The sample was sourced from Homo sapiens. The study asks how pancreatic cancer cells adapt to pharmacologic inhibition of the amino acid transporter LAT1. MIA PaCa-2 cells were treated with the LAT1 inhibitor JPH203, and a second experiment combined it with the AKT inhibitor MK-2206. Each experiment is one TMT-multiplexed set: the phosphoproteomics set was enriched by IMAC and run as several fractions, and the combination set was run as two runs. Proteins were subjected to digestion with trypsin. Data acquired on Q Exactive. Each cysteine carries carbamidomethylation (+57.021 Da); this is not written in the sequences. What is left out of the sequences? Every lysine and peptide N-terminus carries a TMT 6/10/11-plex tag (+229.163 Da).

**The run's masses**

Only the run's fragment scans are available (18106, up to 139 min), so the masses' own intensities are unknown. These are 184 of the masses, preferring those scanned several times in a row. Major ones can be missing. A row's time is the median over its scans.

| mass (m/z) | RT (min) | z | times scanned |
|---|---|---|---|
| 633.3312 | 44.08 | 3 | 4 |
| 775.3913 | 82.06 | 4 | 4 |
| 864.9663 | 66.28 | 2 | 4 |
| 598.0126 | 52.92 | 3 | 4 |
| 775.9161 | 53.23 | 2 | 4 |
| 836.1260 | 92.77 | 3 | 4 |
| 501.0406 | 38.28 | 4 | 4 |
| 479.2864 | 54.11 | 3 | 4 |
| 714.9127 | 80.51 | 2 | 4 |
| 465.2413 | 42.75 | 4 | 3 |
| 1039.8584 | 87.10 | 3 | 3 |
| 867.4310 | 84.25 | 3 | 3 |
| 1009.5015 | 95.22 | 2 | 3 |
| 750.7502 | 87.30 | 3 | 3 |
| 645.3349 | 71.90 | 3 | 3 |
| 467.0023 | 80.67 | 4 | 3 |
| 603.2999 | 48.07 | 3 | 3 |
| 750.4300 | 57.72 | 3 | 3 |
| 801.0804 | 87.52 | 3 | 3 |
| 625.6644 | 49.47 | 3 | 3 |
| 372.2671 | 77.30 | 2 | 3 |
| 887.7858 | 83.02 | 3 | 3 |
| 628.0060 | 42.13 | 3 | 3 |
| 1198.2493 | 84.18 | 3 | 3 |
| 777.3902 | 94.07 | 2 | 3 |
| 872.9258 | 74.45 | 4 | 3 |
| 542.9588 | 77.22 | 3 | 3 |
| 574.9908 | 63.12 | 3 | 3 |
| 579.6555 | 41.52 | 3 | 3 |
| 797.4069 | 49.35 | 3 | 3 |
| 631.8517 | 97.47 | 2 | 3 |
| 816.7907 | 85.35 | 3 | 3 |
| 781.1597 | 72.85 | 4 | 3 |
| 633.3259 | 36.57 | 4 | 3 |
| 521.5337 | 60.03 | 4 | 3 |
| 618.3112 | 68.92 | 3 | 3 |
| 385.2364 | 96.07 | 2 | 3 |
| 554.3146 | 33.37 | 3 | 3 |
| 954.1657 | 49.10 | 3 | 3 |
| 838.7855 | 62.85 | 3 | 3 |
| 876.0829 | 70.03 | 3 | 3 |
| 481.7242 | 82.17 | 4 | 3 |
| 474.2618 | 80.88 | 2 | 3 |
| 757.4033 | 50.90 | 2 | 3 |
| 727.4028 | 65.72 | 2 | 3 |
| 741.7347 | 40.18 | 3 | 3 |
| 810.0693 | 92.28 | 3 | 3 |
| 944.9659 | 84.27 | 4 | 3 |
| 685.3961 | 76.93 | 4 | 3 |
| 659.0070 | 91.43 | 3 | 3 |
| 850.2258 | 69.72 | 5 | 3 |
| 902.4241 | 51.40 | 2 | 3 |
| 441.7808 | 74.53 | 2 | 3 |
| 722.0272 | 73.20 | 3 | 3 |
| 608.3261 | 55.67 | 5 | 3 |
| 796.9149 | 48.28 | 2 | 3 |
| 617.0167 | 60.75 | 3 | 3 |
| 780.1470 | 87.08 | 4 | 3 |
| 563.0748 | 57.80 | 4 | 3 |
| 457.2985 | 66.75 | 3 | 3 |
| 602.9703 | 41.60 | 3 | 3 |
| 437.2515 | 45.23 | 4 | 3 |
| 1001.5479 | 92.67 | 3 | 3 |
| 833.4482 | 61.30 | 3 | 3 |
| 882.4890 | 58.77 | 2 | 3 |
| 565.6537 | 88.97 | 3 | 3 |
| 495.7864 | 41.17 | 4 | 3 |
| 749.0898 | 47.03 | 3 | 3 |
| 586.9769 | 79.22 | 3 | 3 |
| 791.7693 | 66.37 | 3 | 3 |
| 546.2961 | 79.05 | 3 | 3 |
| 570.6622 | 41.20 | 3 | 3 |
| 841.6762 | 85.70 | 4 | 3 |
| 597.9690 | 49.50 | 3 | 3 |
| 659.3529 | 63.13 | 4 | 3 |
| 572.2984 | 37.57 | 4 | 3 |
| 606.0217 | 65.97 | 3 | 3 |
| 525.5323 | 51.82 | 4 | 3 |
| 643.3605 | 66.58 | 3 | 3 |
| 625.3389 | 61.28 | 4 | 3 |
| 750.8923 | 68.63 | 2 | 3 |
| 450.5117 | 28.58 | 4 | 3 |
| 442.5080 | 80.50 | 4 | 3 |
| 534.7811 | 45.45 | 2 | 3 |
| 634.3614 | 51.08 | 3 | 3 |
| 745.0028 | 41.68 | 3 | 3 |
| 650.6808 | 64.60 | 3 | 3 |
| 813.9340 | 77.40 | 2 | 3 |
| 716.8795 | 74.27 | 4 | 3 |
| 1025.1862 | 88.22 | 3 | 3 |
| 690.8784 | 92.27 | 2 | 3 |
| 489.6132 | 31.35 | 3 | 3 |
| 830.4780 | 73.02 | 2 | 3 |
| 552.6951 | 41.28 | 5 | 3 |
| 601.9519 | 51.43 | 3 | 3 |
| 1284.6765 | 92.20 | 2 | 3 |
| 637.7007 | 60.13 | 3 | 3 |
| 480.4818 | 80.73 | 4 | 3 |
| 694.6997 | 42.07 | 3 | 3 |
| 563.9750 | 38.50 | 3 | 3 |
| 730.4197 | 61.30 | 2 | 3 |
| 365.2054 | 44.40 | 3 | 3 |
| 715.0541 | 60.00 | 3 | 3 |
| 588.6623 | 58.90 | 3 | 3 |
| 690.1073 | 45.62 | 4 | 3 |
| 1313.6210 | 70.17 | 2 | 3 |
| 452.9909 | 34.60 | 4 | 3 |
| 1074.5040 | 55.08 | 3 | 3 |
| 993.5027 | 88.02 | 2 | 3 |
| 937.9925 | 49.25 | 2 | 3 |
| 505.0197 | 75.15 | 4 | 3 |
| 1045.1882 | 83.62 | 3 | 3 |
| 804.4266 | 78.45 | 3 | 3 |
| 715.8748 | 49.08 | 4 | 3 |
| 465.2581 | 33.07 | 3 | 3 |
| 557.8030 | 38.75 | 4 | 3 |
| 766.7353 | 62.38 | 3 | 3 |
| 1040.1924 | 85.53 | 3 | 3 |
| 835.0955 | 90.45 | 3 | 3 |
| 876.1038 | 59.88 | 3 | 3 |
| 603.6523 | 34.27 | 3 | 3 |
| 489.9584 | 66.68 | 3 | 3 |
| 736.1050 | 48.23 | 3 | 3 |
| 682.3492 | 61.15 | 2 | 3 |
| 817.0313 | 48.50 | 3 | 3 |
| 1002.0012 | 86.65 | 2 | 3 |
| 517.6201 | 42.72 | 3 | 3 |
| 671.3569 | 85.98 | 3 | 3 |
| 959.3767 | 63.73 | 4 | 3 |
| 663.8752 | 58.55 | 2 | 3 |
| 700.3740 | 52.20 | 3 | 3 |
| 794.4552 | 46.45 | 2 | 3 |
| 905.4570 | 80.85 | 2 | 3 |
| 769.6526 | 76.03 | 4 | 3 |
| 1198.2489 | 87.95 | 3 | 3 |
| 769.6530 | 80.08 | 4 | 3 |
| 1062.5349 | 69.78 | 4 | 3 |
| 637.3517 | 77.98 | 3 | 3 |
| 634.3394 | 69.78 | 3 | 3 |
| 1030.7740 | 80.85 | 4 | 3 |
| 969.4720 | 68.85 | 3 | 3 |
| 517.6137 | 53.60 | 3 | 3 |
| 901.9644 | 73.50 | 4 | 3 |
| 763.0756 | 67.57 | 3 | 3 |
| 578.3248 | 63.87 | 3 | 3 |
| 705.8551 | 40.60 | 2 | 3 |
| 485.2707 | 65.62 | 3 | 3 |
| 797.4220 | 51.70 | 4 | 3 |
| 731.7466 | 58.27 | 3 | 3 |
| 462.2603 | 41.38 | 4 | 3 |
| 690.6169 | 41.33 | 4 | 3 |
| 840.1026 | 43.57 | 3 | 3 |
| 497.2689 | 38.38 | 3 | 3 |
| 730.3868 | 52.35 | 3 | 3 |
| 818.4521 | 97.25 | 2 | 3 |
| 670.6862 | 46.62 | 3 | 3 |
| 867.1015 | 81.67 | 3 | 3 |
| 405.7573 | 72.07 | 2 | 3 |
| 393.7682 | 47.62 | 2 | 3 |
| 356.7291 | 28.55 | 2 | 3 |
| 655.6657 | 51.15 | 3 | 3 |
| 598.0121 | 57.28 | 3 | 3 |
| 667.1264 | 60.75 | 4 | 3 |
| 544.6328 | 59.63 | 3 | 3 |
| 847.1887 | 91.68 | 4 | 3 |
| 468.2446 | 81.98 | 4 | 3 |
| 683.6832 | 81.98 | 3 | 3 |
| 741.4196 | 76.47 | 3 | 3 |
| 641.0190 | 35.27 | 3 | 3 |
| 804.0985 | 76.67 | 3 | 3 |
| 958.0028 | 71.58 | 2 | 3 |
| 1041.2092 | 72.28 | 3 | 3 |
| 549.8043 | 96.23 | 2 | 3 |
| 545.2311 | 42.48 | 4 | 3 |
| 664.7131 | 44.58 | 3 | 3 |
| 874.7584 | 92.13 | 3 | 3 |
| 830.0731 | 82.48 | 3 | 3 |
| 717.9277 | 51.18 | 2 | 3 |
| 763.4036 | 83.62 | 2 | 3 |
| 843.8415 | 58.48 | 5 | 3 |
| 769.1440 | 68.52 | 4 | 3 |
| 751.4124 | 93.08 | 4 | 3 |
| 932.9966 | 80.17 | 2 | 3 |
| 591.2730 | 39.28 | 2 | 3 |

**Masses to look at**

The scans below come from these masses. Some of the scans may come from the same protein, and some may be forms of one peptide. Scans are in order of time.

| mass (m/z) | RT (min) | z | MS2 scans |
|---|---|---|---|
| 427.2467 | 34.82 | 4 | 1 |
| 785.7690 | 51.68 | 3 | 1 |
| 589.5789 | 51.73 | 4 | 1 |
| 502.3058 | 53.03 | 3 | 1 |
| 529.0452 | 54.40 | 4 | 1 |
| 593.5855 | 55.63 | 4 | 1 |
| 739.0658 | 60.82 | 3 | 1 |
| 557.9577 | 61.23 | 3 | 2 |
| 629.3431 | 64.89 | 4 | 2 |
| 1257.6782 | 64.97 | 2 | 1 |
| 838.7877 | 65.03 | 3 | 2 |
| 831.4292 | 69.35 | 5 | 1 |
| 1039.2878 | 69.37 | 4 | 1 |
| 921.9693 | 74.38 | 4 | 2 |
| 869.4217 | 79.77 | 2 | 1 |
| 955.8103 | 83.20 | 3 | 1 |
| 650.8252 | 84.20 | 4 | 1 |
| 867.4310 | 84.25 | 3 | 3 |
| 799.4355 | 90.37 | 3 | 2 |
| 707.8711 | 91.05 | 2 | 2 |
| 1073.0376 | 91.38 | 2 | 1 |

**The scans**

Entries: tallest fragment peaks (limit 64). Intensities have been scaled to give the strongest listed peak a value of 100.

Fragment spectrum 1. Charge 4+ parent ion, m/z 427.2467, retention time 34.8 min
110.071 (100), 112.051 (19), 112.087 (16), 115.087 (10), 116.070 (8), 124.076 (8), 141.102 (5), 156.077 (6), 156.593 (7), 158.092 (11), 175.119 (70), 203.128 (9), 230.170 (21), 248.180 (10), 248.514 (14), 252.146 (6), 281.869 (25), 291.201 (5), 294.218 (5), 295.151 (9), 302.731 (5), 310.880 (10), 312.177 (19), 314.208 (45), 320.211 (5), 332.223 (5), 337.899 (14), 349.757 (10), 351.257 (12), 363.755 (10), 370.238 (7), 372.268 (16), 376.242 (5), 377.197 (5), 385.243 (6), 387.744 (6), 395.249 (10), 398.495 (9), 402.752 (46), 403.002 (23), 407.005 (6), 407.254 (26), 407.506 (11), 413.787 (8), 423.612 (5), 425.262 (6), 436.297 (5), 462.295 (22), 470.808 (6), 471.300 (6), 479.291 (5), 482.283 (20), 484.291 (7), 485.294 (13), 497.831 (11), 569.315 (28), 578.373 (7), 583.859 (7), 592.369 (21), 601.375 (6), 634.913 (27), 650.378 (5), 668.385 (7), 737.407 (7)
Putative peptide: KRQS(ph)VSGLHR, 0.99
Protein: Leucine-rich repeat-containing protein 47 (LRRC47, Q8N1G4)
Peaks accounted for:
175.119,y1
312.177,y2
156.593,y2^2+
425.262,y3
482.283,y4
569.315,y5
668.385,y6
294.218,b1^2+
372.268,b2^2+
248.514,b2^3+
436.297,b3^2+
291.201,b3^3+
158.092,y1-NH3
295.151,y2-NH3
407.254,y3-H2O
650.378,y6-H2O
737.407,y7-H3PO4
363.755,b2-NH3^2+
470.808,b4-H3PO4^2+
592.369,b7-H3PO4^2+
402.752,p-H3PO4^4+
110.071,imm H
112.087,imm R-NH3
230.170,whole tag
403.002,p-H3PO4^4+ isotope

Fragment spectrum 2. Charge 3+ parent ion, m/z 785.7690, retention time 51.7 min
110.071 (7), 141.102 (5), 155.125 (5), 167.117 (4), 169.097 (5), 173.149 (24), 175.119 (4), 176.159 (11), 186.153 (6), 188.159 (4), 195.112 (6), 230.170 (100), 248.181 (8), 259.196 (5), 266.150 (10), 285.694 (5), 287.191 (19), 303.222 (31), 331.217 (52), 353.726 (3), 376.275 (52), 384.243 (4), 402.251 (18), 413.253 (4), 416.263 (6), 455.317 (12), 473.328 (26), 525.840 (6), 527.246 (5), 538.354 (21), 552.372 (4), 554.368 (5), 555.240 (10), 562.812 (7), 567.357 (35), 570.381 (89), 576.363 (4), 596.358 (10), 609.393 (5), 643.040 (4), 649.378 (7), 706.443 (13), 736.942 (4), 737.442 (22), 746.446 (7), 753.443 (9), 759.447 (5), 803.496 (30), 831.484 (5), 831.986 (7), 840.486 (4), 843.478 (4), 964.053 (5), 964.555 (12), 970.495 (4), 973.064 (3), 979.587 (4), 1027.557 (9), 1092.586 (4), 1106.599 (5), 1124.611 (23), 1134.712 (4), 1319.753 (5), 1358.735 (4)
Putative peptide: TPPAPKT(ph)PPSSGEPPK, 0.99
Protein: Microtubule-associated protein tau (MAPT, P10636)
Peaks accounted for:
376.275,y1
473.328,y2
570.381,y3
285.694,y3^2+
843.478,y6
1027.557,y8
1124.611,y9
562.812,y9^2+
331.217,b1
596.358,b4
525.840,b6^2+
455.317,y2-H2O
552.372,y3-H2O
1106.599,y9-H2O
831.484,y12-H3PO4^2+
964.053,y15-H3PO4^2+
567.357,b7-H3PO4^2+
303.222,a1
141.102,internal PA-CO
167.117,internal PP-CO
169.097,internal PA
195.112,internal PP
266.150,internal PPA
555.240,internal PPSSGE
230.170,whole tag
831.986,y12-H3PO4^2+ isotope

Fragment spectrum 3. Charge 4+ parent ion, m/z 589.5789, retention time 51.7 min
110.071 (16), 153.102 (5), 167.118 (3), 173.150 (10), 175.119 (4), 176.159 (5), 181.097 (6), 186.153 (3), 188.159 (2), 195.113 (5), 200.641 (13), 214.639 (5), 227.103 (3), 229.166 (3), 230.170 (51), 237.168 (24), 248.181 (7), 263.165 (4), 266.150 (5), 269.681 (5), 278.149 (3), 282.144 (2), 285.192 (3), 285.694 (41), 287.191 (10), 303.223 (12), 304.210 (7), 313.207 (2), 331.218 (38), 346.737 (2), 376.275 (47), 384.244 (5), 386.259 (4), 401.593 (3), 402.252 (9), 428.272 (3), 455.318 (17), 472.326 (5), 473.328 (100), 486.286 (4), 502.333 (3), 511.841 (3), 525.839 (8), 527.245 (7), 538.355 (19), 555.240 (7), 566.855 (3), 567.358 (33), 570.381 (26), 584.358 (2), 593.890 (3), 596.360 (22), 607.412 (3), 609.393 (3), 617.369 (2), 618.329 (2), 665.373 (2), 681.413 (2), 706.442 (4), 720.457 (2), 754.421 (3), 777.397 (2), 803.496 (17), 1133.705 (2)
Same neutral mass as scan 2, at another charge and at about the same time. The peaks in common include that scan's b1, b4, b6^2+, y1, y2, y3 and y3^2+.
Putative peptide: TPPAPKT(ph)PPSSGEPPK, 0.95
Protein: Microtubule-associated protein tau (MAPT, P10636)
Peaks accounted for:
376.275,y1
473.328,y2
237.168,y2^2+
570.381,y3
285.694,y3^2+
331.218,b1
428.272,b2
596.360,b4
525.839,b6^2+
455.318,y2-H2O
681.413,y4-H2O
1133.705,b7-H3PO4
567.358,b7-H3PO4^2+
303.223,a1
167.118,internal PP-CO
195.113,internal PP
227.103,internal EP
266.150,internal PPA
282.144,internal PPS
555.240,internal PPSSGE
720.457,internal PPAPK
230.170,whole tag

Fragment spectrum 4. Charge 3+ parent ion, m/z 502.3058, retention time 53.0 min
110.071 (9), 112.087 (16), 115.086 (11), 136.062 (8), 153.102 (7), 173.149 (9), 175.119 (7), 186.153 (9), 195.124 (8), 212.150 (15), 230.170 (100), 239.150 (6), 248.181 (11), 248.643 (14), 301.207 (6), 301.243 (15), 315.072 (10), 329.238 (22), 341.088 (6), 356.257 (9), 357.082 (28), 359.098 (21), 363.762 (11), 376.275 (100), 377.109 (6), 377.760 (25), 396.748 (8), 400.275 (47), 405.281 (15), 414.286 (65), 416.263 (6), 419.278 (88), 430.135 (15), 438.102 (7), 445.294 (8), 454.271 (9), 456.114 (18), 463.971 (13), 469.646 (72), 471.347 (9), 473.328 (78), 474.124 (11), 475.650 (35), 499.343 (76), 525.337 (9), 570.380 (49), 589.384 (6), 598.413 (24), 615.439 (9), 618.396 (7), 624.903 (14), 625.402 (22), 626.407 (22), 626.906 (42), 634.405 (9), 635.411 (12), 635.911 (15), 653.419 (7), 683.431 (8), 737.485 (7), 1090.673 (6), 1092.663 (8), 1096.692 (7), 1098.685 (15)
Putative peptide: VAVVRT(ph)PPK, 0.99
Protein: Microtubule-associated protein tau (MAPT, P10636)
Peaks accounted for:
376.275,y1
473.328,y2
570.380,y3
329.238,b1
400.275,b2
499.343,b3
598.413,b4
377.760,b5^2+
653.419,y4-H3PO4
737.485,b5-NH3
419.278,b6-H3PO4^2+
301.243,a1
471.347,a3
469.646,p-H3PO4^3+
112.087,imm R-NH3
230.170,whole tag

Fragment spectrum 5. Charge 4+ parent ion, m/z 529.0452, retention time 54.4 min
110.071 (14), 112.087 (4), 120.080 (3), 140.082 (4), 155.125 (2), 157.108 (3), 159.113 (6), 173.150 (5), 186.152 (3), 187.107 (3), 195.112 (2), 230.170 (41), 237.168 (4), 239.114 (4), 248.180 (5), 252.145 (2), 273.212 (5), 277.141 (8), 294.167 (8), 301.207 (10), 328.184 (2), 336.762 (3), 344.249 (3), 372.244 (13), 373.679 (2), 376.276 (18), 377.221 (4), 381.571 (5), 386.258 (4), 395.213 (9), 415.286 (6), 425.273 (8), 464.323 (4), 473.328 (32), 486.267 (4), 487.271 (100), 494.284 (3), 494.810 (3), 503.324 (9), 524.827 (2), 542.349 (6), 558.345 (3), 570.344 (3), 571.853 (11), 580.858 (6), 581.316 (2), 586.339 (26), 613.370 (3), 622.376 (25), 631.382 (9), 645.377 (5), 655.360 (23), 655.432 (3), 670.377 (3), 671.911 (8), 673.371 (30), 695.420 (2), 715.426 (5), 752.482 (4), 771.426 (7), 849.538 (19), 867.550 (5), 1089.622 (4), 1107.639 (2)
Putative peptide: AADVSVTHRPPLS(ph)PK, 0.99
Protein: Isoform 2 of Ribonucleoprotein PTB-binding 1 (RAVER1, Q8IY67-2) (or a close relative)
Peaks accounted for:
376.276,y1
473.328,y2
237.168,y2^2+
581.316,y13^3+
301.207,b1
372.244,b2
487.271,b3
586.339,b4
673.371,b5
542.349,y3-H3PO4
655.432,y4-H3PO4
752.482,y5-H3PO4
849.538,y6-H3PO4
425.273,y6-H3PO4^2+
503.324,y7-H3PO4^2+
571.853,y8-H3PO4^2+
622.376,y9-H3PO4^2+
671.911,y10-H3PO4^2+
715.426,y11-H3PO4^2+
655.360,b5-H2O
273.212,a1
344.249,a2
558.345,a4
645.377,a5
159.113,internal VS-CO
187.107,internal VS
195.112,internal PP
239.114,internal TH
294.167,internal HR
395.213,internal THR
494.284,internal VTHR
110.071,imm H
112.087,imm R-NH3
230.170,whole tag

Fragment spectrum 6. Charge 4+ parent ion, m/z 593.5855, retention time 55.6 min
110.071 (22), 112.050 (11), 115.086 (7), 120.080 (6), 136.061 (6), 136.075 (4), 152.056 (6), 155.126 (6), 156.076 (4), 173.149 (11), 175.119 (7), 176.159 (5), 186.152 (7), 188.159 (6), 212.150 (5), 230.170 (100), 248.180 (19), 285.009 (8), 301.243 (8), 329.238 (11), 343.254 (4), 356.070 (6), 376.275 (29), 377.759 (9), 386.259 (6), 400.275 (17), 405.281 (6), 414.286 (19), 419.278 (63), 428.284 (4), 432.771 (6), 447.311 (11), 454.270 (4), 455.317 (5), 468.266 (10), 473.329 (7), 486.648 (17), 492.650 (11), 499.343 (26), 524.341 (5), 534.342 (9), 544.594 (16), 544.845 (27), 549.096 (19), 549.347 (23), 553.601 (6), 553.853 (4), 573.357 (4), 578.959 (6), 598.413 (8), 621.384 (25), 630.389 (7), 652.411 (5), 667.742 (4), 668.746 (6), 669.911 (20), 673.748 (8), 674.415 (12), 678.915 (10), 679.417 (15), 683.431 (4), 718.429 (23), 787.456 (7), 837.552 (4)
Against scan 4, the neutral mass is about 866.42 Da heavier. Shared peaks include that scan's b1, b2, b3, b4, b5^2+ and y1.
Putative peptide: VAVVRT(ph)PPKS(ph)PSSAK, 0.99
Protein: Microtubule-associated protein tau (MAPT, P10636)
Peaks accounted for:
376.275,y1
447.311,y2
534.342,y3
718.429,y5
329.238,b1
400.275,b2
499.343,b3
598.413,b4
377.759,b5^2+
468.266,b6^2+
787.456,y6-H3PO4
669.911,y9-H3PO4^2+
837.552,b6-H3PO4
419.278,b6-H3PO4^2+
301.243,a1
230.170,whole tag

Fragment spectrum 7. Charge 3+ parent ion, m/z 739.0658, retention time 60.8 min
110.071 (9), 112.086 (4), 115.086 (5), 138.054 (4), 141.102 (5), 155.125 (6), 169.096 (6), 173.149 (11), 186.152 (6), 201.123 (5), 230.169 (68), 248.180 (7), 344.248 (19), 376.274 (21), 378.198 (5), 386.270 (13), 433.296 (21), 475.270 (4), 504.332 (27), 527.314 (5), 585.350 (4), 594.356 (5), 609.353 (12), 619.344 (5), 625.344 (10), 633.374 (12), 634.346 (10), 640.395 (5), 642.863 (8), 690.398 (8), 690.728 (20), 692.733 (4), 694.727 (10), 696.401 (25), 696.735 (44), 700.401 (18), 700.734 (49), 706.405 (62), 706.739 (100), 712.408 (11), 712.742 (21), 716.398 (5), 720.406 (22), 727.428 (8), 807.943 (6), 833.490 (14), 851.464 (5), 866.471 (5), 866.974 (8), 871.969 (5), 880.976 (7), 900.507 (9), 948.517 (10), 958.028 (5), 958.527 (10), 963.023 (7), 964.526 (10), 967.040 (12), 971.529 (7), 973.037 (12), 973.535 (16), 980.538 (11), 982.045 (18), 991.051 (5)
Putative peptide: RSALSSS(ph)LRDLSEAGK, 0.50; RSALSS(ph)SLRDLSEAGK, 0.30; RSALS(ph)SSLRDLSEAGK, 0.15
Protein: IQ motif and SEC7 domain-containing protein 1 (IQSEC1, Q6DN90)
Peaks accounted for, taking the likeliest candidate:
376.274,y1
433.296,y2
504.332,y3
633.374,y4
720.406,y5
833.490,y6
948.517,y7
609.353,y9^2+
386.270,b1
866.471,y15-H3PO4^2+
527.314,b3-NH3
640.395,b4-NH3
727.428,b5-NH3
900.507,b7-H3PO4
585.350,b9-H3PO4^2+
642.863,b10-H3PO4^2+
706.405,p-H3PO4^3+
112.086,imm R-NH3
230.169,whole tag
706.739,p-H3PO4^3+ isotope
866.974,y15-H3PO4^2+ isotope

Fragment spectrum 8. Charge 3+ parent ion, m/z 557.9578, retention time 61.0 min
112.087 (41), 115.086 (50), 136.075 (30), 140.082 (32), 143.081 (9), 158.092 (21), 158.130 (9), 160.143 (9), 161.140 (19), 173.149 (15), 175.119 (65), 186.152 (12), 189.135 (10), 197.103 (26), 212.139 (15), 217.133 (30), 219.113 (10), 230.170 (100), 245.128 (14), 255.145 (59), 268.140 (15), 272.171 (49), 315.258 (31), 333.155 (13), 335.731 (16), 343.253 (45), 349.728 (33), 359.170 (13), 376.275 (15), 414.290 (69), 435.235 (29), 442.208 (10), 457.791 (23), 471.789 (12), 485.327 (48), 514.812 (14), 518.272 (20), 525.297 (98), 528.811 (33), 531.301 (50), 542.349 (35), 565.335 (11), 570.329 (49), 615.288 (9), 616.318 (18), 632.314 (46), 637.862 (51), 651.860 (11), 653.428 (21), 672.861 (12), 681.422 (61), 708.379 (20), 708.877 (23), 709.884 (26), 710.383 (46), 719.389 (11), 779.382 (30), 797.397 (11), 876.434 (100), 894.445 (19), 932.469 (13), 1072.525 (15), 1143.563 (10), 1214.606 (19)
Putative peptide: LAAGRPFNT(ph)YPR, 0.99
Protein: Serine/threonine-protein kinase PAK 4 (PAK4, O96013)
Peaks accounted for:
175.119,y1
272.171,y2
435.235,y3
343.253,b1
414.290,b2
485.327,b3
542.349,b4
349.728,b5^2+
471.789,b7^2+
528.811,b8^2+
158.092,y1-NH3
255.145,y2-NH3
518.272,y4-H3PO4
632.314,y5-H3PO4
779.382,y6-H3PO4
876.434,y7-H3PO4
616.318,y11-H3PO4^2+
681.422,b5-NH3
570.329,b9-H3PO4^2+
651.860,b10-H3PO4^2+
315.258,a1
525.297,p-H3PO4^3+
115.086,internal AA-CO
143.081,internal AA
217.133,internal PF-CO
245.128,internal PF
359.170,internal PFN
112.087,imm R-NH3
136.075,imm Y
230.170,whole tag

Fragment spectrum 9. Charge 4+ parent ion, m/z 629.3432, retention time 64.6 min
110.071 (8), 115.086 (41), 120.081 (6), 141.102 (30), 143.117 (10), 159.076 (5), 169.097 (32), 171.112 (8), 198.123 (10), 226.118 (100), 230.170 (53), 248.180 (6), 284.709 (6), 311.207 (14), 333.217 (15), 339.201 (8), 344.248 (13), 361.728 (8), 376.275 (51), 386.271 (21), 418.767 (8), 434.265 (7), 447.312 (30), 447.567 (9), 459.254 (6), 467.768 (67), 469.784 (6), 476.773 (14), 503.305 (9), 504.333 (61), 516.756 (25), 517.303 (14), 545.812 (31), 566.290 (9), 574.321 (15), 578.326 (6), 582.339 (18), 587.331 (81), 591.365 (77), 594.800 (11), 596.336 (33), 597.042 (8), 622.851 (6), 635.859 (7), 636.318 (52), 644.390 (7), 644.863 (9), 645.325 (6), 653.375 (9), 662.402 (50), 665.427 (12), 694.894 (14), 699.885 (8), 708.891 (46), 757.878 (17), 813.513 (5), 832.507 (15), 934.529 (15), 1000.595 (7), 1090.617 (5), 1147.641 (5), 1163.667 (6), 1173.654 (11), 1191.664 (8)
Putative peptide: RPLS(ph)GPDVGTPQPAGLASGAK, 0.99
Protein: Serine/threonine-protein kinase PAK 4 (PAK4, O96013)
Peaks accounted for:
376.275,y1
447.312,y2
504.333,y3
591.365,y4
662.402,y5
832.507,y7
1000.595,y9
386.271,b1
516.756,b7^2+
566.290,b8^2+
594.800,b9^2+
645.325,b10^2+
757.878,b12^2+
644.390,y5-H2O
665.427,b4-H3PO4
333.217,b4-H3PO4^2+
361.728,b5-H3PO4^2+
934.529,b7-H3PO4
467.768,b7-H3PO4^2+
517.303,b8-H3PO4^2+
1090.617,b9-H3PO4
545.812,b9-H3PO4^2+
1191.664,b10-H3PO4
596.336,b10-H3PO4^2+
636.318,b10-H2O^2+
644.863,b11-H3PO4^2+
708.891,b12-H3PO4^2+
141.102,internal PA-CO
143.117,internal GL-CO
159.076,internal GT
169.097,internal PA
171.112,internal GL
198.123,internal PQ-CO
226.118,internal PQ
339.201,internal PAGL
230.170,whole tag

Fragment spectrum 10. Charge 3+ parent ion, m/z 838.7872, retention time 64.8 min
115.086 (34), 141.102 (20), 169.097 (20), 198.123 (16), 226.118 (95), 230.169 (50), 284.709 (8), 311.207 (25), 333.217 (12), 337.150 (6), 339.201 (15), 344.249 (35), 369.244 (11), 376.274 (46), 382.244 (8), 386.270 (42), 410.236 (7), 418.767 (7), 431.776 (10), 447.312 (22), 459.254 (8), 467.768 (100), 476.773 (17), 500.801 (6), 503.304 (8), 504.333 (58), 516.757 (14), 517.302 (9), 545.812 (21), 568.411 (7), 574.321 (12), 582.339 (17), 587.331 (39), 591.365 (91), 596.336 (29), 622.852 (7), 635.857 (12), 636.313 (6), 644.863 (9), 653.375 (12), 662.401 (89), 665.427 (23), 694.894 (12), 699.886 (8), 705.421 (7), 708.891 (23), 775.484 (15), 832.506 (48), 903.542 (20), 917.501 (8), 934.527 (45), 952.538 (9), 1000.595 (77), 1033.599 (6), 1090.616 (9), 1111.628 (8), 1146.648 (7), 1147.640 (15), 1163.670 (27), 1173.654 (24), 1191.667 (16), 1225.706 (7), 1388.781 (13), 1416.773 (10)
The same neutral mass as scan 9, in a different charge state and at about the same time. Shared peaks include that scan's b7^2+, y1, y2, y3, y4, y5, y7 and y9.
Putative peptide: RPLS(ph)GPDVGTPQPAGLASGAK, 0.99
Protein: Serine/threonine-protein kinase PAK 4 (PAK4, O96013)
Peaks accounted for:
376.274,y1
447.312,y2
504.333,y3
591.365,y4
662.401,y5
775.484,y6
832.506,y7
903.542,y8
1000.595,y9
500.801,y9^2+
1225.706,y11
386.270,b1
516.757,b7^2+
1111.628,y10-NH3
665.427,b4-H3PO4
333.217,b4-H3PO4^2+
934.527,b7-H3PO4
467.768,b7-H3PO4^2+
1033.599,b8-H3PO4
517.302,b8-H3PO4^2+
1090.616,b9-H3PO4
545.812,b9-H3PO4^2+
1191.667,b10-H3PO4
596.336,b10-H3PO4^2+
636.313,b10-H2O^2+
644.863,b11-H3PO4^2+
1416.773,b12-H3PO4
708.891,b12-H3PO4^2+
568.411,a3
141.102,internal PA-CO
169.097,internal PA
198.123,internal PQ-CO
226.118,internal PQ
339.201,internal PAGL
410.236,internal PAGLA
230.169,whole tag

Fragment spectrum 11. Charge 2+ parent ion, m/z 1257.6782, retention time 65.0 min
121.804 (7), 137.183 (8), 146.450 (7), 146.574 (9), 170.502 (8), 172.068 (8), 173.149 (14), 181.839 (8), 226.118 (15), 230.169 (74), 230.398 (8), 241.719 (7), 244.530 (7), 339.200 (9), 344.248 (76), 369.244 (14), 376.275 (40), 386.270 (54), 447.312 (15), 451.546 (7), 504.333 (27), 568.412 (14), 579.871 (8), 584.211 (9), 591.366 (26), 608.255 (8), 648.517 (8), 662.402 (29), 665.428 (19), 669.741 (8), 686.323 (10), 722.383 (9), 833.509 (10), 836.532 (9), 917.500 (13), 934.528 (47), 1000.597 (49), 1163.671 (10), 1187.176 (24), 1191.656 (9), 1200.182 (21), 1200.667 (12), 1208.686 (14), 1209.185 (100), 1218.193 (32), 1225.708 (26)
Same neutral mass as scan 9, at another charge and at about the same time. Shared peaks include that scan's b1, y1, y2, y3, y4, y5 and y9.
Putative peptide: RPLS(ph)GPDVGTPQPAGLASGAK, 0.90; RPLSGPDVGT(ph)PQPAGLASGAK, 0.05
Protein: Serine/threonine-protein kinase PAK 4 (PAK4, O96013)
Peaks accounted for, taking the likeliest candidate:
376.275,y1
447.312,y2
504.333,y3
591.366,y4
662.402,y5
1000.597,y9
1225.708,y11
386.270,b1
665.428,b4-H3PO4
934.528,b7-H3PO4
1191.656,b10-H3PO4
568.412,a3
1208.686,p-H3PO4^2+
226.118,internal PAG
339.200,internal PAGL
230.169,whole tag

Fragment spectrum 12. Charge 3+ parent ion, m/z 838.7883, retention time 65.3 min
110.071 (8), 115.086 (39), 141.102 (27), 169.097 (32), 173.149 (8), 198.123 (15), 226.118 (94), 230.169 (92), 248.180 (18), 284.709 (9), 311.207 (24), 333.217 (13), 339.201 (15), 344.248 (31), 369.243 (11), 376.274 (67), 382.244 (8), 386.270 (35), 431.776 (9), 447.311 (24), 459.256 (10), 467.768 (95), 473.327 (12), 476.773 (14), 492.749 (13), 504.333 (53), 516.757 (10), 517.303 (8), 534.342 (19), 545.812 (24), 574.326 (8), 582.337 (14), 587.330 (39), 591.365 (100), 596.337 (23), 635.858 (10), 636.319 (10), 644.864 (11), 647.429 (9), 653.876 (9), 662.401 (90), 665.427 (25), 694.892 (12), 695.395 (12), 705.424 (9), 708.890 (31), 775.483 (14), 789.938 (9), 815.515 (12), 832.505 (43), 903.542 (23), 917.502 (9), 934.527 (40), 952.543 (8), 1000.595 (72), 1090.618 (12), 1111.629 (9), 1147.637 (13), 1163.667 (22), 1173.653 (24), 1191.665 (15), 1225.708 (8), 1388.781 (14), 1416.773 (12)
The same neutral mass as scan 9, in a different charge state. The peaks in common include that scan's b7^2+, y1, y2, y3, y4, y5, y7 and y9.
Putative peptide: RPLS(ph)GPDVGTPQPAGLASGAK, 0.99
Protein: Serine/threonine-protein kinase PAK 4 (PAK4, O96013)
Peaks accounted for:
376.274,y1
447.311,y2
504.333,y3
591.365,y4
662.401,y5
775.483,y6
832.505,y7
903.542,y8
1000.595,y9
1225.708,y11
386.270,b1
516.757,b7^2+
1111.629,y10-NH3
665.427,b4-H3PO4
333.217,b4-H3PO4^2+
934.527,b7-H3PO4
467.768,b7-H3PO4^2+
517.303,b8-H3PO4^2+
1090.618,b9-H3PO4
545.812,b9-H3PO4^2+
1191.665,b10-H3PO4
596.337,b10-H3PO4^2+
636.319,b10-H2O^2+
644.864,b11-H3PO4^2+
1416.773,b12-H3PO4
708.890,b12-H3PO4^2+
141.102,internal PA-CO
169.097,internal PA
198.123,internal PQ-CO
226.118,internal PQ
339.201,internal PAGL
230.169,whole tag

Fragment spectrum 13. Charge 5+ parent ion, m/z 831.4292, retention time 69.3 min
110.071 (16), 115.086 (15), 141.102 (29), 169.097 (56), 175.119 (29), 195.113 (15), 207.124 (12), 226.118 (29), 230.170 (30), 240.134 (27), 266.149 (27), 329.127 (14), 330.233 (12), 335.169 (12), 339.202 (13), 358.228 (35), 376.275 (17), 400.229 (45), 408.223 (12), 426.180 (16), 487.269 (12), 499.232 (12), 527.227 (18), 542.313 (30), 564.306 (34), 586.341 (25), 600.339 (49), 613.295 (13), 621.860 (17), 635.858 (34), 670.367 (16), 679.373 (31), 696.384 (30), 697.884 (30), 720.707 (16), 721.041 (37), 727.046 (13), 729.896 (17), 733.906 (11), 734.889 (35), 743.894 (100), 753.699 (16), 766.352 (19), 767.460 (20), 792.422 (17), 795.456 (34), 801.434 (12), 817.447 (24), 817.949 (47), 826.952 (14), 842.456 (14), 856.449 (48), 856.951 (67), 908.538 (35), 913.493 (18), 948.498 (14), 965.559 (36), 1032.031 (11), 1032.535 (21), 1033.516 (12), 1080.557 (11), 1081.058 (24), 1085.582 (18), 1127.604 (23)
Putative peptide: GAPSPGVLGPHASEPQLAPPACTPAAPAVPGPPGPRS(ph)PQR, 0.99
Protein: Serine/threonine-protein kinase PAK 4 (PAK4, O96013)
Peaks accounted for:
175.119,y1
400.229,y3
613.295,y11^2+
358.228,b2
542.313,b4
696.384,b6
795.456,b7
908.538,b8
965.559,b9
600.339,b11^2+
635.858,b12^2+
679.373,b13^2+
743.894,b14^2+
792.422,b15^2+
856.449,b16^2+
487.269,y9-H3PO4^2+
1127.604,y11-H3PO4
564.306,y11-H3PO4^2+
697.884,y14-H3PO4^2+
817.447,y17-H3PO4^2+
1032.031,y21-H3PO4^2+
1080.557,y22-H3PO4^2+
670.367,b13-H2O^2+
734.889,b14-H2O^2+
330.233,a2
767.460,a7
141.102,internal AP-CO
169.097,internal AP
195.113,internal PP
226.118,internal PQ
240.134,internal PAA
266.149,internal APP
329.127,internal PAC
339.202,internal PQL
408.223,internal PAAPA
426.180,internal PPAC
527.227,internal PPACT
110.071,imm H
230.170,whole tag
817.949,y17-H3PO4^2+ isotope
856.951,b16^2+ isotope
1032.535,y21-H3PO4^2+ isotope
1081.058,y22-H3PO4^2+ isotope

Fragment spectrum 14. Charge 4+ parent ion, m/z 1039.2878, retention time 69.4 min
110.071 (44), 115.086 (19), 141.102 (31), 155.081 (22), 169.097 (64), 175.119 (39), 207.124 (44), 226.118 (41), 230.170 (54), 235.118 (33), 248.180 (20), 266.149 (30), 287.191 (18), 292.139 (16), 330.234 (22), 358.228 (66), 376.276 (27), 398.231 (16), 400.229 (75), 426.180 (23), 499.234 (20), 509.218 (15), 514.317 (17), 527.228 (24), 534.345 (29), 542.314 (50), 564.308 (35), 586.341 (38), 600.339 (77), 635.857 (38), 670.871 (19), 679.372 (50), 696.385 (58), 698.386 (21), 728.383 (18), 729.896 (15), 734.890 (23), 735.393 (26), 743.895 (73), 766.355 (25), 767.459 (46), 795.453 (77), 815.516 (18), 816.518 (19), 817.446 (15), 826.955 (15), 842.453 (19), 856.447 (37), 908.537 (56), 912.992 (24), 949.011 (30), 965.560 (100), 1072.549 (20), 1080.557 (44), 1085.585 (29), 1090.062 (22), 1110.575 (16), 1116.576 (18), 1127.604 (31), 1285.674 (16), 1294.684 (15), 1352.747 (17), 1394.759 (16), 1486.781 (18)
Putative peptide: GAPSPGVLGPHASEPQLAPPACTPAAPAVPGPPGPRS(ph)PQR with an M+1 precursor, 0.90
Protein: Serine/threonine-protein kinase PAK 4 (PAK4, O96013)
Peaks accounted for:
175.119,y1
400.229,y3
287.191,b1
358.228,b2
542.314,b4
696.385,b6
795.453,b7
908.537,b8
965.560,b9
600.339,b11^2+
635.857,b12^2+
679.372,b13^2+
1486.781,b14
743.895,b14^2+
856.447,b16^2+
912.992,b17^2+
1127.604,y11-H3PO4
564.308,y11-H3PO4^2+
1394.759,y14-H3PO4
817.446,y17-H3PO4^2+
1080.557,y22-H3PO4^2+
734.890,b14-H2O^2+
330.234,a2
514.317,a4
767.459,a7
141.102,internal AP-CO
155.081,internal PG
169.097,internal AP
207.124,internal PH-CO
226.118,internal PQ
235.118,internal PH
266.149,internal APP
292.139,internal GPH
426.180,internal PPAC
527.228,internal PPACT
110.071,imm H
230.170,whole tag
735.393,b14-H2O^2+ isotope

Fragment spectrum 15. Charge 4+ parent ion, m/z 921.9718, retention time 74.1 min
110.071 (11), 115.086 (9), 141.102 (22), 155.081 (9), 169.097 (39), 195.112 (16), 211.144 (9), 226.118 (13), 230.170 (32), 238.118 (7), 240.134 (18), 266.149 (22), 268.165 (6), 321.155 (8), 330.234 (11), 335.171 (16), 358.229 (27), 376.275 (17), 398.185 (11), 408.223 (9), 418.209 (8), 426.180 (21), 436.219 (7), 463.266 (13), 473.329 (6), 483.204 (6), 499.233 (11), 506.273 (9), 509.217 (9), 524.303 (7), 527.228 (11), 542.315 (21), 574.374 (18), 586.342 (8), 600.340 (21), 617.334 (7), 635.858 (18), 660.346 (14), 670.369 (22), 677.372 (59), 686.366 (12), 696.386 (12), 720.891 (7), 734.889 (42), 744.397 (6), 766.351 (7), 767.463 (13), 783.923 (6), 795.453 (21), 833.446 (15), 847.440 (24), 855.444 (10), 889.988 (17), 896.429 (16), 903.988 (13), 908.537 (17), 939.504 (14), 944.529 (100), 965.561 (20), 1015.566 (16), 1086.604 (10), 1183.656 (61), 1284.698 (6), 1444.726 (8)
Relative to scan 13, the neutral mass is about 468.25 Da lighter. Shared peaks include that scan's b2, b4, b6, b7, b8, b9, b11^2+ and b12^2+.
Putative peptide: GAPSPGVLGPHAS(ph)EPQLAPPACTPAAPAVPGPPGPR, 0.99
Protein: Serine/threonine-protein kinase PAK 4 (PAK4, O96013)
Peaks accounted for:
677.372,y7
944.529,y10
1015.566,y11
1086.604,y12
1183.656,y13
1284.698,y14
1444.726,y15
855.444,y18^2+
358.229,b2
542.315,b4
696.386,b6
795.453,b7
908.537,b8
965.561,b9
600.340,b11^2+
635.858,b12^2+
896.429,b16^2+
506.273,y5-NH3
660.346,y7-NH3
524.303,b4-H2O
670.369,b13-H3PO4^2+
734.889,b14-H3PO4^2+
847.440,b16-H3PO4^2+
903.988,b17-H3PO4^2+
939.504,b18-H3PO4^2+
330.234,a2
767.463,a7
141.102,internal AP-CO
155.081,internal PG
169.097,internal AP
195.112,internal PP
226.118,internal PQ
240.134,internal PAA
266.149,internal APP
268.165,internal LGP
408.223,internal PAAPA
426.180,internal PPAC
527.228,internal PPACT
110.071,imm H
230.170,whole tag

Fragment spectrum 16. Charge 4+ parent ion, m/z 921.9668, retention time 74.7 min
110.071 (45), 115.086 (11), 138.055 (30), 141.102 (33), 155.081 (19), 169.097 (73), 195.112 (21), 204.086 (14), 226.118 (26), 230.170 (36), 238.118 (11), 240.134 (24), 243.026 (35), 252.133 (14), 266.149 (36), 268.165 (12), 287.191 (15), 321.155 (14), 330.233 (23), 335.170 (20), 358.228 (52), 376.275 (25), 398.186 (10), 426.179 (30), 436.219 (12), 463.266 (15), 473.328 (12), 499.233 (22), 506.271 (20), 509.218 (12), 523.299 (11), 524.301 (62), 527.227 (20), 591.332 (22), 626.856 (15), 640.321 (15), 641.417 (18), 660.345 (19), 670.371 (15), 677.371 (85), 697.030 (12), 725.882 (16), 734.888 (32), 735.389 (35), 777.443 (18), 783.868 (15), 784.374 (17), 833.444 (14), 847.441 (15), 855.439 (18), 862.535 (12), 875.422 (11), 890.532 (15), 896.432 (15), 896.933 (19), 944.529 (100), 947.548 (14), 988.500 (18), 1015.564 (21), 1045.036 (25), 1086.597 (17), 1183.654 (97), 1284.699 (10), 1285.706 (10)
The same precursor as scan 15. A modification may sit on another residue here, which would move the fragments between the two sites. Shared peaks include scan 15's b16^2+, y7, y10, y11, y12, y13, y14 and y18^2+.
Putative peptide: GAPS(ph)PGVLGPHASEPQLAPPACTPAAPAVPGPPGPR, 0.99
Protein: Serine/threonine-protein kinase PAK 4 (PAK4, O96013)
Peaks accounted for:
523.299,y5
677.371,y7
944.529,y10
1015.564,y11
1086.597,y12
1183.654,y13
1284.699,y14
855.439,y18^2+
287.191,b1
358.228,b2
875.422,b7
988.500,b8
640.321,b11^2+
896.432,b16^2+
506.271,y5-NH3
660.345,y7-NH3
524.301,b4-H3PO4
777.443,b7-H3PO4
890.532,b8-H3PO4
947.548,b9-H3PO4
591.332,b11-H3PO4^2+
626.856,b12-H3PO4^2+
670.371,b13-H3PO4^2+
734.888,b14-H3PO4^2+
847.441,b16-H3PO4^2+
330.233,a2
141.102,internal AP-CO
155.081,internal PG
169.097,internal AP
195.112,internal PP
226.118,internal PQ
240.134,internal PAA
252.133,internal PGP
266.149,internal APP
268.165,internal LGP
426.179,internal PPAC
527.227,internal PPACT
110.071,imm H
230.170,whole tag
735.389,b14-H3PO4^2+ isotope
896.933,b16^2+ isotope
1285.706,y14 isotope

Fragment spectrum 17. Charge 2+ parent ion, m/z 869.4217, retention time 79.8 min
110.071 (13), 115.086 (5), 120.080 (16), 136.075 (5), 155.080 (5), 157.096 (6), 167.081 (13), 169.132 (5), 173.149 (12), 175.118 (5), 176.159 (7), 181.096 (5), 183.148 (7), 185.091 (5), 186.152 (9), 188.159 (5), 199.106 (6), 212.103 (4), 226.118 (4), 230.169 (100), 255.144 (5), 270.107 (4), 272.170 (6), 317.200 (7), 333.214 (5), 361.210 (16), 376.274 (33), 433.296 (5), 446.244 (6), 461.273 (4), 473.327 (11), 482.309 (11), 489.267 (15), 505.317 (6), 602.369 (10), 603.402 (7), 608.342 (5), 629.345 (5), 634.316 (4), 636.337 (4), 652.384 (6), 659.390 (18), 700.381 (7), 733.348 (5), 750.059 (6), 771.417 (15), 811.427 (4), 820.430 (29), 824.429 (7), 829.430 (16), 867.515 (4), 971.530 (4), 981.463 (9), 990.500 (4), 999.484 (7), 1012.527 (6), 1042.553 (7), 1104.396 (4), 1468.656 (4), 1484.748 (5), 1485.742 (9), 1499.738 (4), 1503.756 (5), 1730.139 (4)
Putative peptide: MQFS(ph)FEGPEK, 0.99
Protein: IQ motif and SEC7 domain-containing protein 1 (IQSEC1, Q6DN90)
Peaks accounted for:
376.274,y1
505.317,y2
602.369,y3
659.390,y4
361.210,b1
489.267,b2
636.337,b3
981.463,b6-H3PO4
333.214,a1
461.273,a2
608.342,a3
820.430,p-H3PO4^2+
120.080,imm F
230.169,whole tag

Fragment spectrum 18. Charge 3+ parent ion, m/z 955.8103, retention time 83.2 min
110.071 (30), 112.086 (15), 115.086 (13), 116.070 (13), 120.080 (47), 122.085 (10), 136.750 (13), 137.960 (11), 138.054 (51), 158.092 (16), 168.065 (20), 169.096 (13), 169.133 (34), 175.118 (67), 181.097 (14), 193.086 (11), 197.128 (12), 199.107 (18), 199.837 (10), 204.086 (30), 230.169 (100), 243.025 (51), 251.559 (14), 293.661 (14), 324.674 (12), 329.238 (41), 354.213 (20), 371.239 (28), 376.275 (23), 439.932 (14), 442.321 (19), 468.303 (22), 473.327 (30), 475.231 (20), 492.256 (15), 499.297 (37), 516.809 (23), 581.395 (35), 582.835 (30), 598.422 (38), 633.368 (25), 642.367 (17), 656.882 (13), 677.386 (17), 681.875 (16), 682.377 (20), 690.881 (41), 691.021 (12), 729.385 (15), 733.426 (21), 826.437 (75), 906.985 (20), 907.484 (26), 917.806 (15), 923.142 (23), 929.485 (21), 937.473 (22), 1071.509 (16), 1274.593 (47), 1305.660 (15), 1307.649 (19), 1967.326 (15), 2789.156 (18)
Putative peptide: VLRPPGGGSNFS(ph)LGFDEPTEQPVR, 0.60; VLRPPGGGS(ph)NFSLGFDEPTEQPVR, 0.35
Protein: Jupiter microtubule associated homolog 1 (JPT1, Q9UK76)
Peaks accounted for, taking the likeliest candidate:
175.118,y1
371.239,y3
499.297,y4
729.385,y6
826.437,y7
1274.593,y11
329.238,b1
442.321,b2
598.422,b3
582.835,b10^2+
158.092,y1-NH3
354.213,y3-NH3
937.473,y8-H2O
581.395,b3-NH3
516.809,b9-H2O^2+
690.881,b12-H3PO4^2+
906.985,b16-H3PO4^2+
923.142,p-H3PO4^3+
169.133,internal PV-CO
181.097,internal PT-H2O
197.128,internal PV
199.107,internal PT
112.086,imm R-NH3
120.080,imm F
230.169,whole tag
907.484,b16-H3PO4^2+ isotope

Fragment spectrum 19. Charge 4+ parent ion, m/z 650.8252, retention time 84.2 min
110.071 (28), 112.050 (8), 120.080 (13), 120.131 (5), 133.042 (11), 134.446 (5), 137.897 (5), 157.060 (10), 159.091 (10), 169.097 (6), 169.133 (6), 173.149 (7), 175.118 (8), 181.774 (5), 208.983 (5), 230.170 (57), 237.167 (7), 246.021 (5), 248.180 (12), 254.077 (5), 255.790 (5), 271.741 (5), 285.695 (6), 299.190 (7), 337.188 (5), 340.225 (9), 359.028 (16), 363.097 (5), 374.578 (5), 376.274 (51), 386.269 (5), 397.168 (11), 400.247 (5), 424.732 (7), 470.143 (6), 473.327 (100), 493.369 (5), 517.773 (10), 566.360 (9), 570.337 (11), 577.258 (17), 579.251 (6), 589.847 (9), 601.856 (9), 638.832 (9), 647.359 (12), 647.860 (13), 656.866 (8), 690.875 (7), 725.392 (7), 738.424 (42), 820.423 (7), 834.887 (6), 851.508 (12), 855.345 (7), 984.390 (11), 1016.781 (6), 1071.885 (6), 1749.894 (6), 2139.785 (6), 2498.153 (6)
Putative peptide: RPT(ph)LAWLEDSSSCSDIPK, 0.99
Protein: Dual E2 ubiquitin-conjugating enzyme/E3 ubiquitin-protein ligase BIRC6 (BIRC6, Q9NR09)
Peaks accounted for:
376.274,y1
473.327,y2
237.167,y2^2+
386.269,b1
424.732,b5^2+
517.773,b6^2+
638.832,b8^2+
566.360,b3-H3PO4
340.225,b4-H3PO4^2+
589.847,b8-H3PO4^2+
647.359,b9-H3PO4^2+
690.875,b10-H3PO4^2+
363.097,internal CSD
133.042,imm C(cam)
159.091,imm W
230.170,whole tag
647.860,b9-H3PO4^2+ isotope

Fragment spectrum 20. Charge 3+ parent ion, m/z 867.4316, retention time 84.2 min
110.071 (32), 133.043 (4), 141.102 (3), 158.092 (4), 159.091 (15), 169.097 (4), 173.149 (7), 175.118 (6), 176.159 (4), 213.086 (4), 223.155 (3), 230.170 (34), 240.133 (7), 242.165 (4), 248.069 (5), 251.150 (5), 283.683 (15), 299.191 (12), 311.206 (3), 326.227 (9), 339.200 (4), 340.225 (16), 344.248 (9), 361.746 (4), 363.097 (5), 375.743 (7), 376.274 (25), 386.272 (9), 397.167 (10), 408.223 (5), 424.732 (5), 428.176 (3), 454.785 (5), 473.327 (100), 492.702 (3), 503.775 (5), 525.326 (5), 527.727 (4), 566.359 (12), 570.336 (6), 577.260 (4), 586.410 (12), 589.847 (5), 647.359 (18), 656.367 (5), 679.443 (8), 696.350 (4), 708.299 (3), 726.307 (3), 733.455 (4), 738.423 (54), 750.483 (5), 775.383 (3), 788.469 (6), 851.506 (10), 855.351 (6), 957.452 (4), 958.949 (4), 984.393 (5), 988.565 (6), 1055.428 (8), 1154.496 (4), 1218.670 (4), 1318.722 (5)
The same neutral mass as scan 19, at another charge and at about the same time. The peaks in common include that scan's b1, b5^2+, y1 and y2.
Putative peptide: RPT(ph)LAWLEDSSSCSDIPK, 0.99
Protein: Dual E2 ubiquitin-conjugating enzyme/E3 ubiquitin-protein ligase BIRC6 (BIRC6, Q9NR09)
Peaks accounted for:
376.274,y1
473.327,y2
586.410,y3
788.469,y5
386.272,b1
242.165,b2^2+
424.732,b5^2+
696.350,b9^2+
566.359,b3-H3PO4
283.683,b3-H3PO4^2+
679.443,b4-H3PO4
340.225,b4-H3PO4^2+
750.483,b5-H3PO4
375.743,b5-H3PO4^2+
525.326,b7-H3PO4^2+
589.847,b8-H3PO4^2+
647.359,b9-H3PO4^2+
958.949,b15-H3PO4^2+
248.069,internal SC
363.097,internal CSD
133.043,imm C(cam)
159.091,imm W
230.170,whole tag

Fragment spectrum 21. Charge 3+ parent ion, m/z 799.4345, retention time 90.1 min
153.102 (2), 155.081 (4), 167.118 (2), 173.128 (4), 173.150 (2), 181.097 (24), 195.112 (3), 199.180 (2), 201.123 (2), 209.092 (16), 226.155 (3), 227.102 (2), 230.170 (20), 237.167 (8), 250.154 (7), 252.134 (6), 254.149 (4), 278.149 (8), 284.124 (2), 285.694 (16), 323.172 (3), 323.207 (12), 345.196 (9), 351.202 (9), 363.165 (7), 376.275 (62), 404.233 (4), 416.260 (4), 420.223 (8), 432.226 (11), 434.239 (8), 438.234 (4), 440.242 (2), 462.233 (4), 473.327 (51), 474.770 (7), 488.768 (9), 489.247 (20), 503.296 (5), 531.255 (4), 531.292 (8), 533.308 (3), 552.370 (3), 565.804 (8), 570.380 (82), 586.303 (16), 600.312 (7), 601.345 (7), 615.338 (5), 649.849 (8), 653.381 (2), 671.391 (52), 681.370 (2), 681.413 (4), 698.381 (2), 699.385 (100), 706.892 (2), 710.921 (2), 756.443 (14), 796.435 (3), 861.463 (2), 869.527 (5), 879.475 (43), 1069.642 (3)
Putative peptide: DSGPLPT(ph)PPGVSLLGEPPK, 0.99
Protein: Isoform 2 of Ribonucleoprotein PTB-binding 1 (RAVER1, Q8IY67-2)
Peaks accounted for:
376.275,y1
473.327,y2
237.167,y2^2+
570.380,y3
285.694,y3^2+
756.443,y5
869.527,y6
1069.642,y8
345.196,b1
432.226,b2
489.247,b3
586.303,b4
699.385,b5
796.435,b6
552.370,y3-H2O
681.413,y4-H2O
653.381,y11-NH3^2+
681.370,b5-H2O
879.475,b7-H3PO4
404.233,a2
671.391,a5
155.081,internal GP
167.118,internal PP-CO
173.128,internal SL-CO
195.112,internal PP
201.123,internal SL
209.092,internal EP-H2O
227.102,internal EP
252.134,internal PPG
254.149,internal PGV
284.124,internal GEP
351.202,internal PPGV
438.234,internal PPGVS
230.170,whole tag

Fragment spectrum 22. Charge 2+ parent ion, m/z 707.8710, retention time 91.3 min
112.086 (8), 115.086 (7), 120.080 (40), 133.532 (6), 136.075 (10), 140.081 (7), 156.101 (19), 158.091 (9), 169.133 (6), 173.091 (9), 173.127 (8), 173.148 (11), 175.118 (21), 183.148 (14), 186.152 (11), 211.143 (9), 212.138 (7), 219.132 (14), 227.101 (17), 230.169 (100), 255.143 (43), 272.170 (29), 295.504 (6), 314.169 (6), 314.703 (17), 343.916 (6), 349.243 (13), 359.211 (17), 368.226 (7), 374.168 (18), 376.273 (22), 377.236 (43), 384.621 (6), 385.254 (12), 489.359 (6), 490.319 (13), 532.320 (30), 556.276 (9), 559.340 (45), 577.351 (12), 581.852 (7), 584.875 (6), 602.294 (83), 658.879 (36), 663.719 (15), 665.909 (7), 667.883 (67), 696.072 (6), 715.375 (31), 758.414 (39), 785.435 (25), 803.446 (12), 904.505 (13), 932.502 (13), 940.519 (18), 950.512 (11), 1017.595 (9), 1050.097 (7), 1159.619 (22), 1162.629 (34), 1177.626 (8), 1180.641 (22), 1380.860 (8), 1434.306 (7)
Putative peptide: FLS(ph)PEFIPR, 0.99
Protein: Large ribosomal subunit protein bL19m (MRPL19, P49406)
Peaks accounted for:
175.118,y1
272.170,y2
385.254,y3
532.320,y4
758.414,y6
377.236,b1
490.319,b2
158.091,y1-NH3
255.143,y2-NH3
368.226,y3-NH3
940.519,y8-H3PO4
559.340,b3-H3PO4
785.435,b5-H3PO4
932.502,b6-H3PO4
349.243,a1
658.879,p-H3PO4^2+
374.168,internal PEF
112.086,imm R-NH3
120.080,imm F
230.169,whole tag

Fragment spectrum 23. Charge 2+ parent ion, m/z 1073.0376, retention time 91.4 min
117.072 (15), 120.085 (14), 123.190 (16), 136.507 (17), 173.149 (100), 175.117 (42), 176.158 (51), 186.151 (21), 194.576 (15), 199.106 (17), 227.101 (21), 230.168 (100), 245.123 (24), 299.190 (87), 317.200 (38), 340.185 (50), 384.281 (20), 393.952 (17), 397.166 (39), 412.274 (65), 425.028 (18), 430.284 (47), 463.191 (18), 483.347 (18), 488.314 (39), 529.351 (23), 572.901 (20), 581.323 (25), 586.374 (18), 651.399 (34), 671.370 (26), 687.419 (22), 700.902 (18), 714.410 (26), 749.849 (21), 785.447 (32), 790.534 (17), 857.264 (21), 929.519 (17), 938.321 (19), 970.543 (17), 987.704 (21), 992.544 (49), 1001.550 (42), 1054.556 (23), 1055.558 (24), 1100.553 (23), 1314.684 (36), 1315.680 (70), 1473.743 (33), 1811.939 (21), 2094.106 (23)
Putative peptide: SLVGT(ph)PYWM(ox)APELISR, 0.85; SLVGTPY(ph)WM(ox)APELISR, 0.10
Protein: Serine/threonine-protein kinase PAK 4 (PAK4, O96013)
Peaks accounted for, taking the likeliest candidate:
175.117,y1
488.314,y4
714.410,y6
785.447,y7
317.200,b1
430.284,b2
529.351,b3
586.374,b4
245.123,y2-NH3
1054.556,y9-CH4SO
1100.553,y9-H2O
1314.684,y11-CH4SO
412.274,b2-H2O
929.519,b7-H3PO4
340.185,internal PEL
230.168,whole tag
1055.558,y9-CH4SO isotope

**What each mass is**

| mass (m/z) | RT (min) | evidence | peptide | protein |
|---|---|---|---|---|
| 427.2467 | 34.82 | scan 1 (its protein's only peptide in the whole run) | KRQS(ph)VSGLHR | LRRC47 (rests on one peptide) |
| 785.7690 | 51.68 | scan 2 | TPPAPKT(ph)PPSSGEPPK | MAPT |
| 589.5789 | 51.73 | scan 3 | TPPAPKT(ph)PPSSGEPPK | MAPT |
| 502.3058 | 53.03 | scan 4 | VAVVRT(ph)PPK | MAPT |
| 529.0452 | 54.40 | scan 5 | AADVSVTHRPPLS(ph)PK | RAVER1 (or a close relative) |
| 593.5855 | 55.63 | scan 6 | VAVVRT(ph)PPKS(ph)PSSAK | MAPT |
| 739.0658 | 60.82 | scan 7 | RSALSSS(ph)LRDLSEAGK (site uncertain) | IQSEC1 |
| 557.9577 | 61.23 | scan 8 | LAAGRPFNT(ph)YPR | PAK4 |
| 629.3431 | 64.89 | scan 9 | RPLS(ph)GPDVGTPQPAGLASGAK | PAK4 |
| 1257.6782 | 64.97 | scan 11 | RPLS(ph)GPDVGTPQPAGLASGAK (site uncertain) | PAK4 |
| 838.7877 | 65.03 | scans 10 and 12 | RPLS(ph)GPDVGTPQPAGLASGAK | PAK4 |
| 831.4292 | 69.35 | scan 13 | GAPSPGVLGPHASEPQLAPPACTPAAPAVPGPPGPRS(ph)PQR | PAK4 |
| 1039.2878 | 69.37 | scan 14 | GAPSPGVLGPHASEPQLAPPACTPAAPAVPGPPGPRS(ph)PQR with an M+1 precursor | PAK4 |
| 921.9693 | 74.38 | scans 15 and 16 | GAPSPGVLGPHAS(ph)EPQLAPPACTPAAPAVPGPPGPR | PAK4 |
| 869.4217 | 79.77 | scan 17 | MQFS(ph)FEGPEK | IQSEC1 |
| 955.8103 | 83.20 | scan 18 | VLRPPGGGSNFS(ph)LGFDEPTEQPVR (site uncertain) | JPT1 |
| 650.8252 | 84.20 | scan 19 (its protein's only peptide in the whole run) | RPT(ph)LAWLEDSSSCSDIPK | BIRC6 (rests on one peptide) |
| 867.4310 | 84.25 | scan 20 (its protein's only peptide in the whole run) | RPT(ph)LAWLEDSSSCSDIPK | BIRC6 (rests on one peptide) |
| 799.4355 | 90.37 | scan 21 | DSGPLPT(ph)PPGVSLLGEPPK | RAVER1 |
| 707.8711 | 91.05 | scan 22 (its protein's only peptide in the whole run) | FLS(ph)PEFIPR | MRPL19 (rests on one peptide) |
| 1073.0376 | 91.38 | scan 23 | SLVGT(ph)PYWM(ox)APELISR (site uncertain) | PAK4 |

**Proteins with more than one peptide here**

- Scans 2, 3, 4 and 6: 3 peptides of Microtubule-associated protein tau (MAPT, P10636). These scans cover residues 492-507 and 543-557 of its 758 residues.
- Scans 5 and 21: 2 peptides of Isoform 2 of Ribonucleoprotein PTB-binding 1 (RAVER1, Q8IY67-2). These scans cover residues 2-16 and 482-500 of its 739 residues. 1 of the peptides could also come from a close relative.
- Scans 7 and 17: 2 peptides of IQ motif and SEC7 domain-containing protein 1 (IQSEC1, Q6DN90). These scans cover residues 177-186 and 919-934 of its 963 residues.
- Scans 8, 9, 10, 11, 12, 13, 14, 15, 16 and 23: 5 peptides of Serine/threonine-protein kinase PAK 4 (PAK4, O96013). These scans cover residues 178-210, 255-294 and 474-489 of its 591 residues.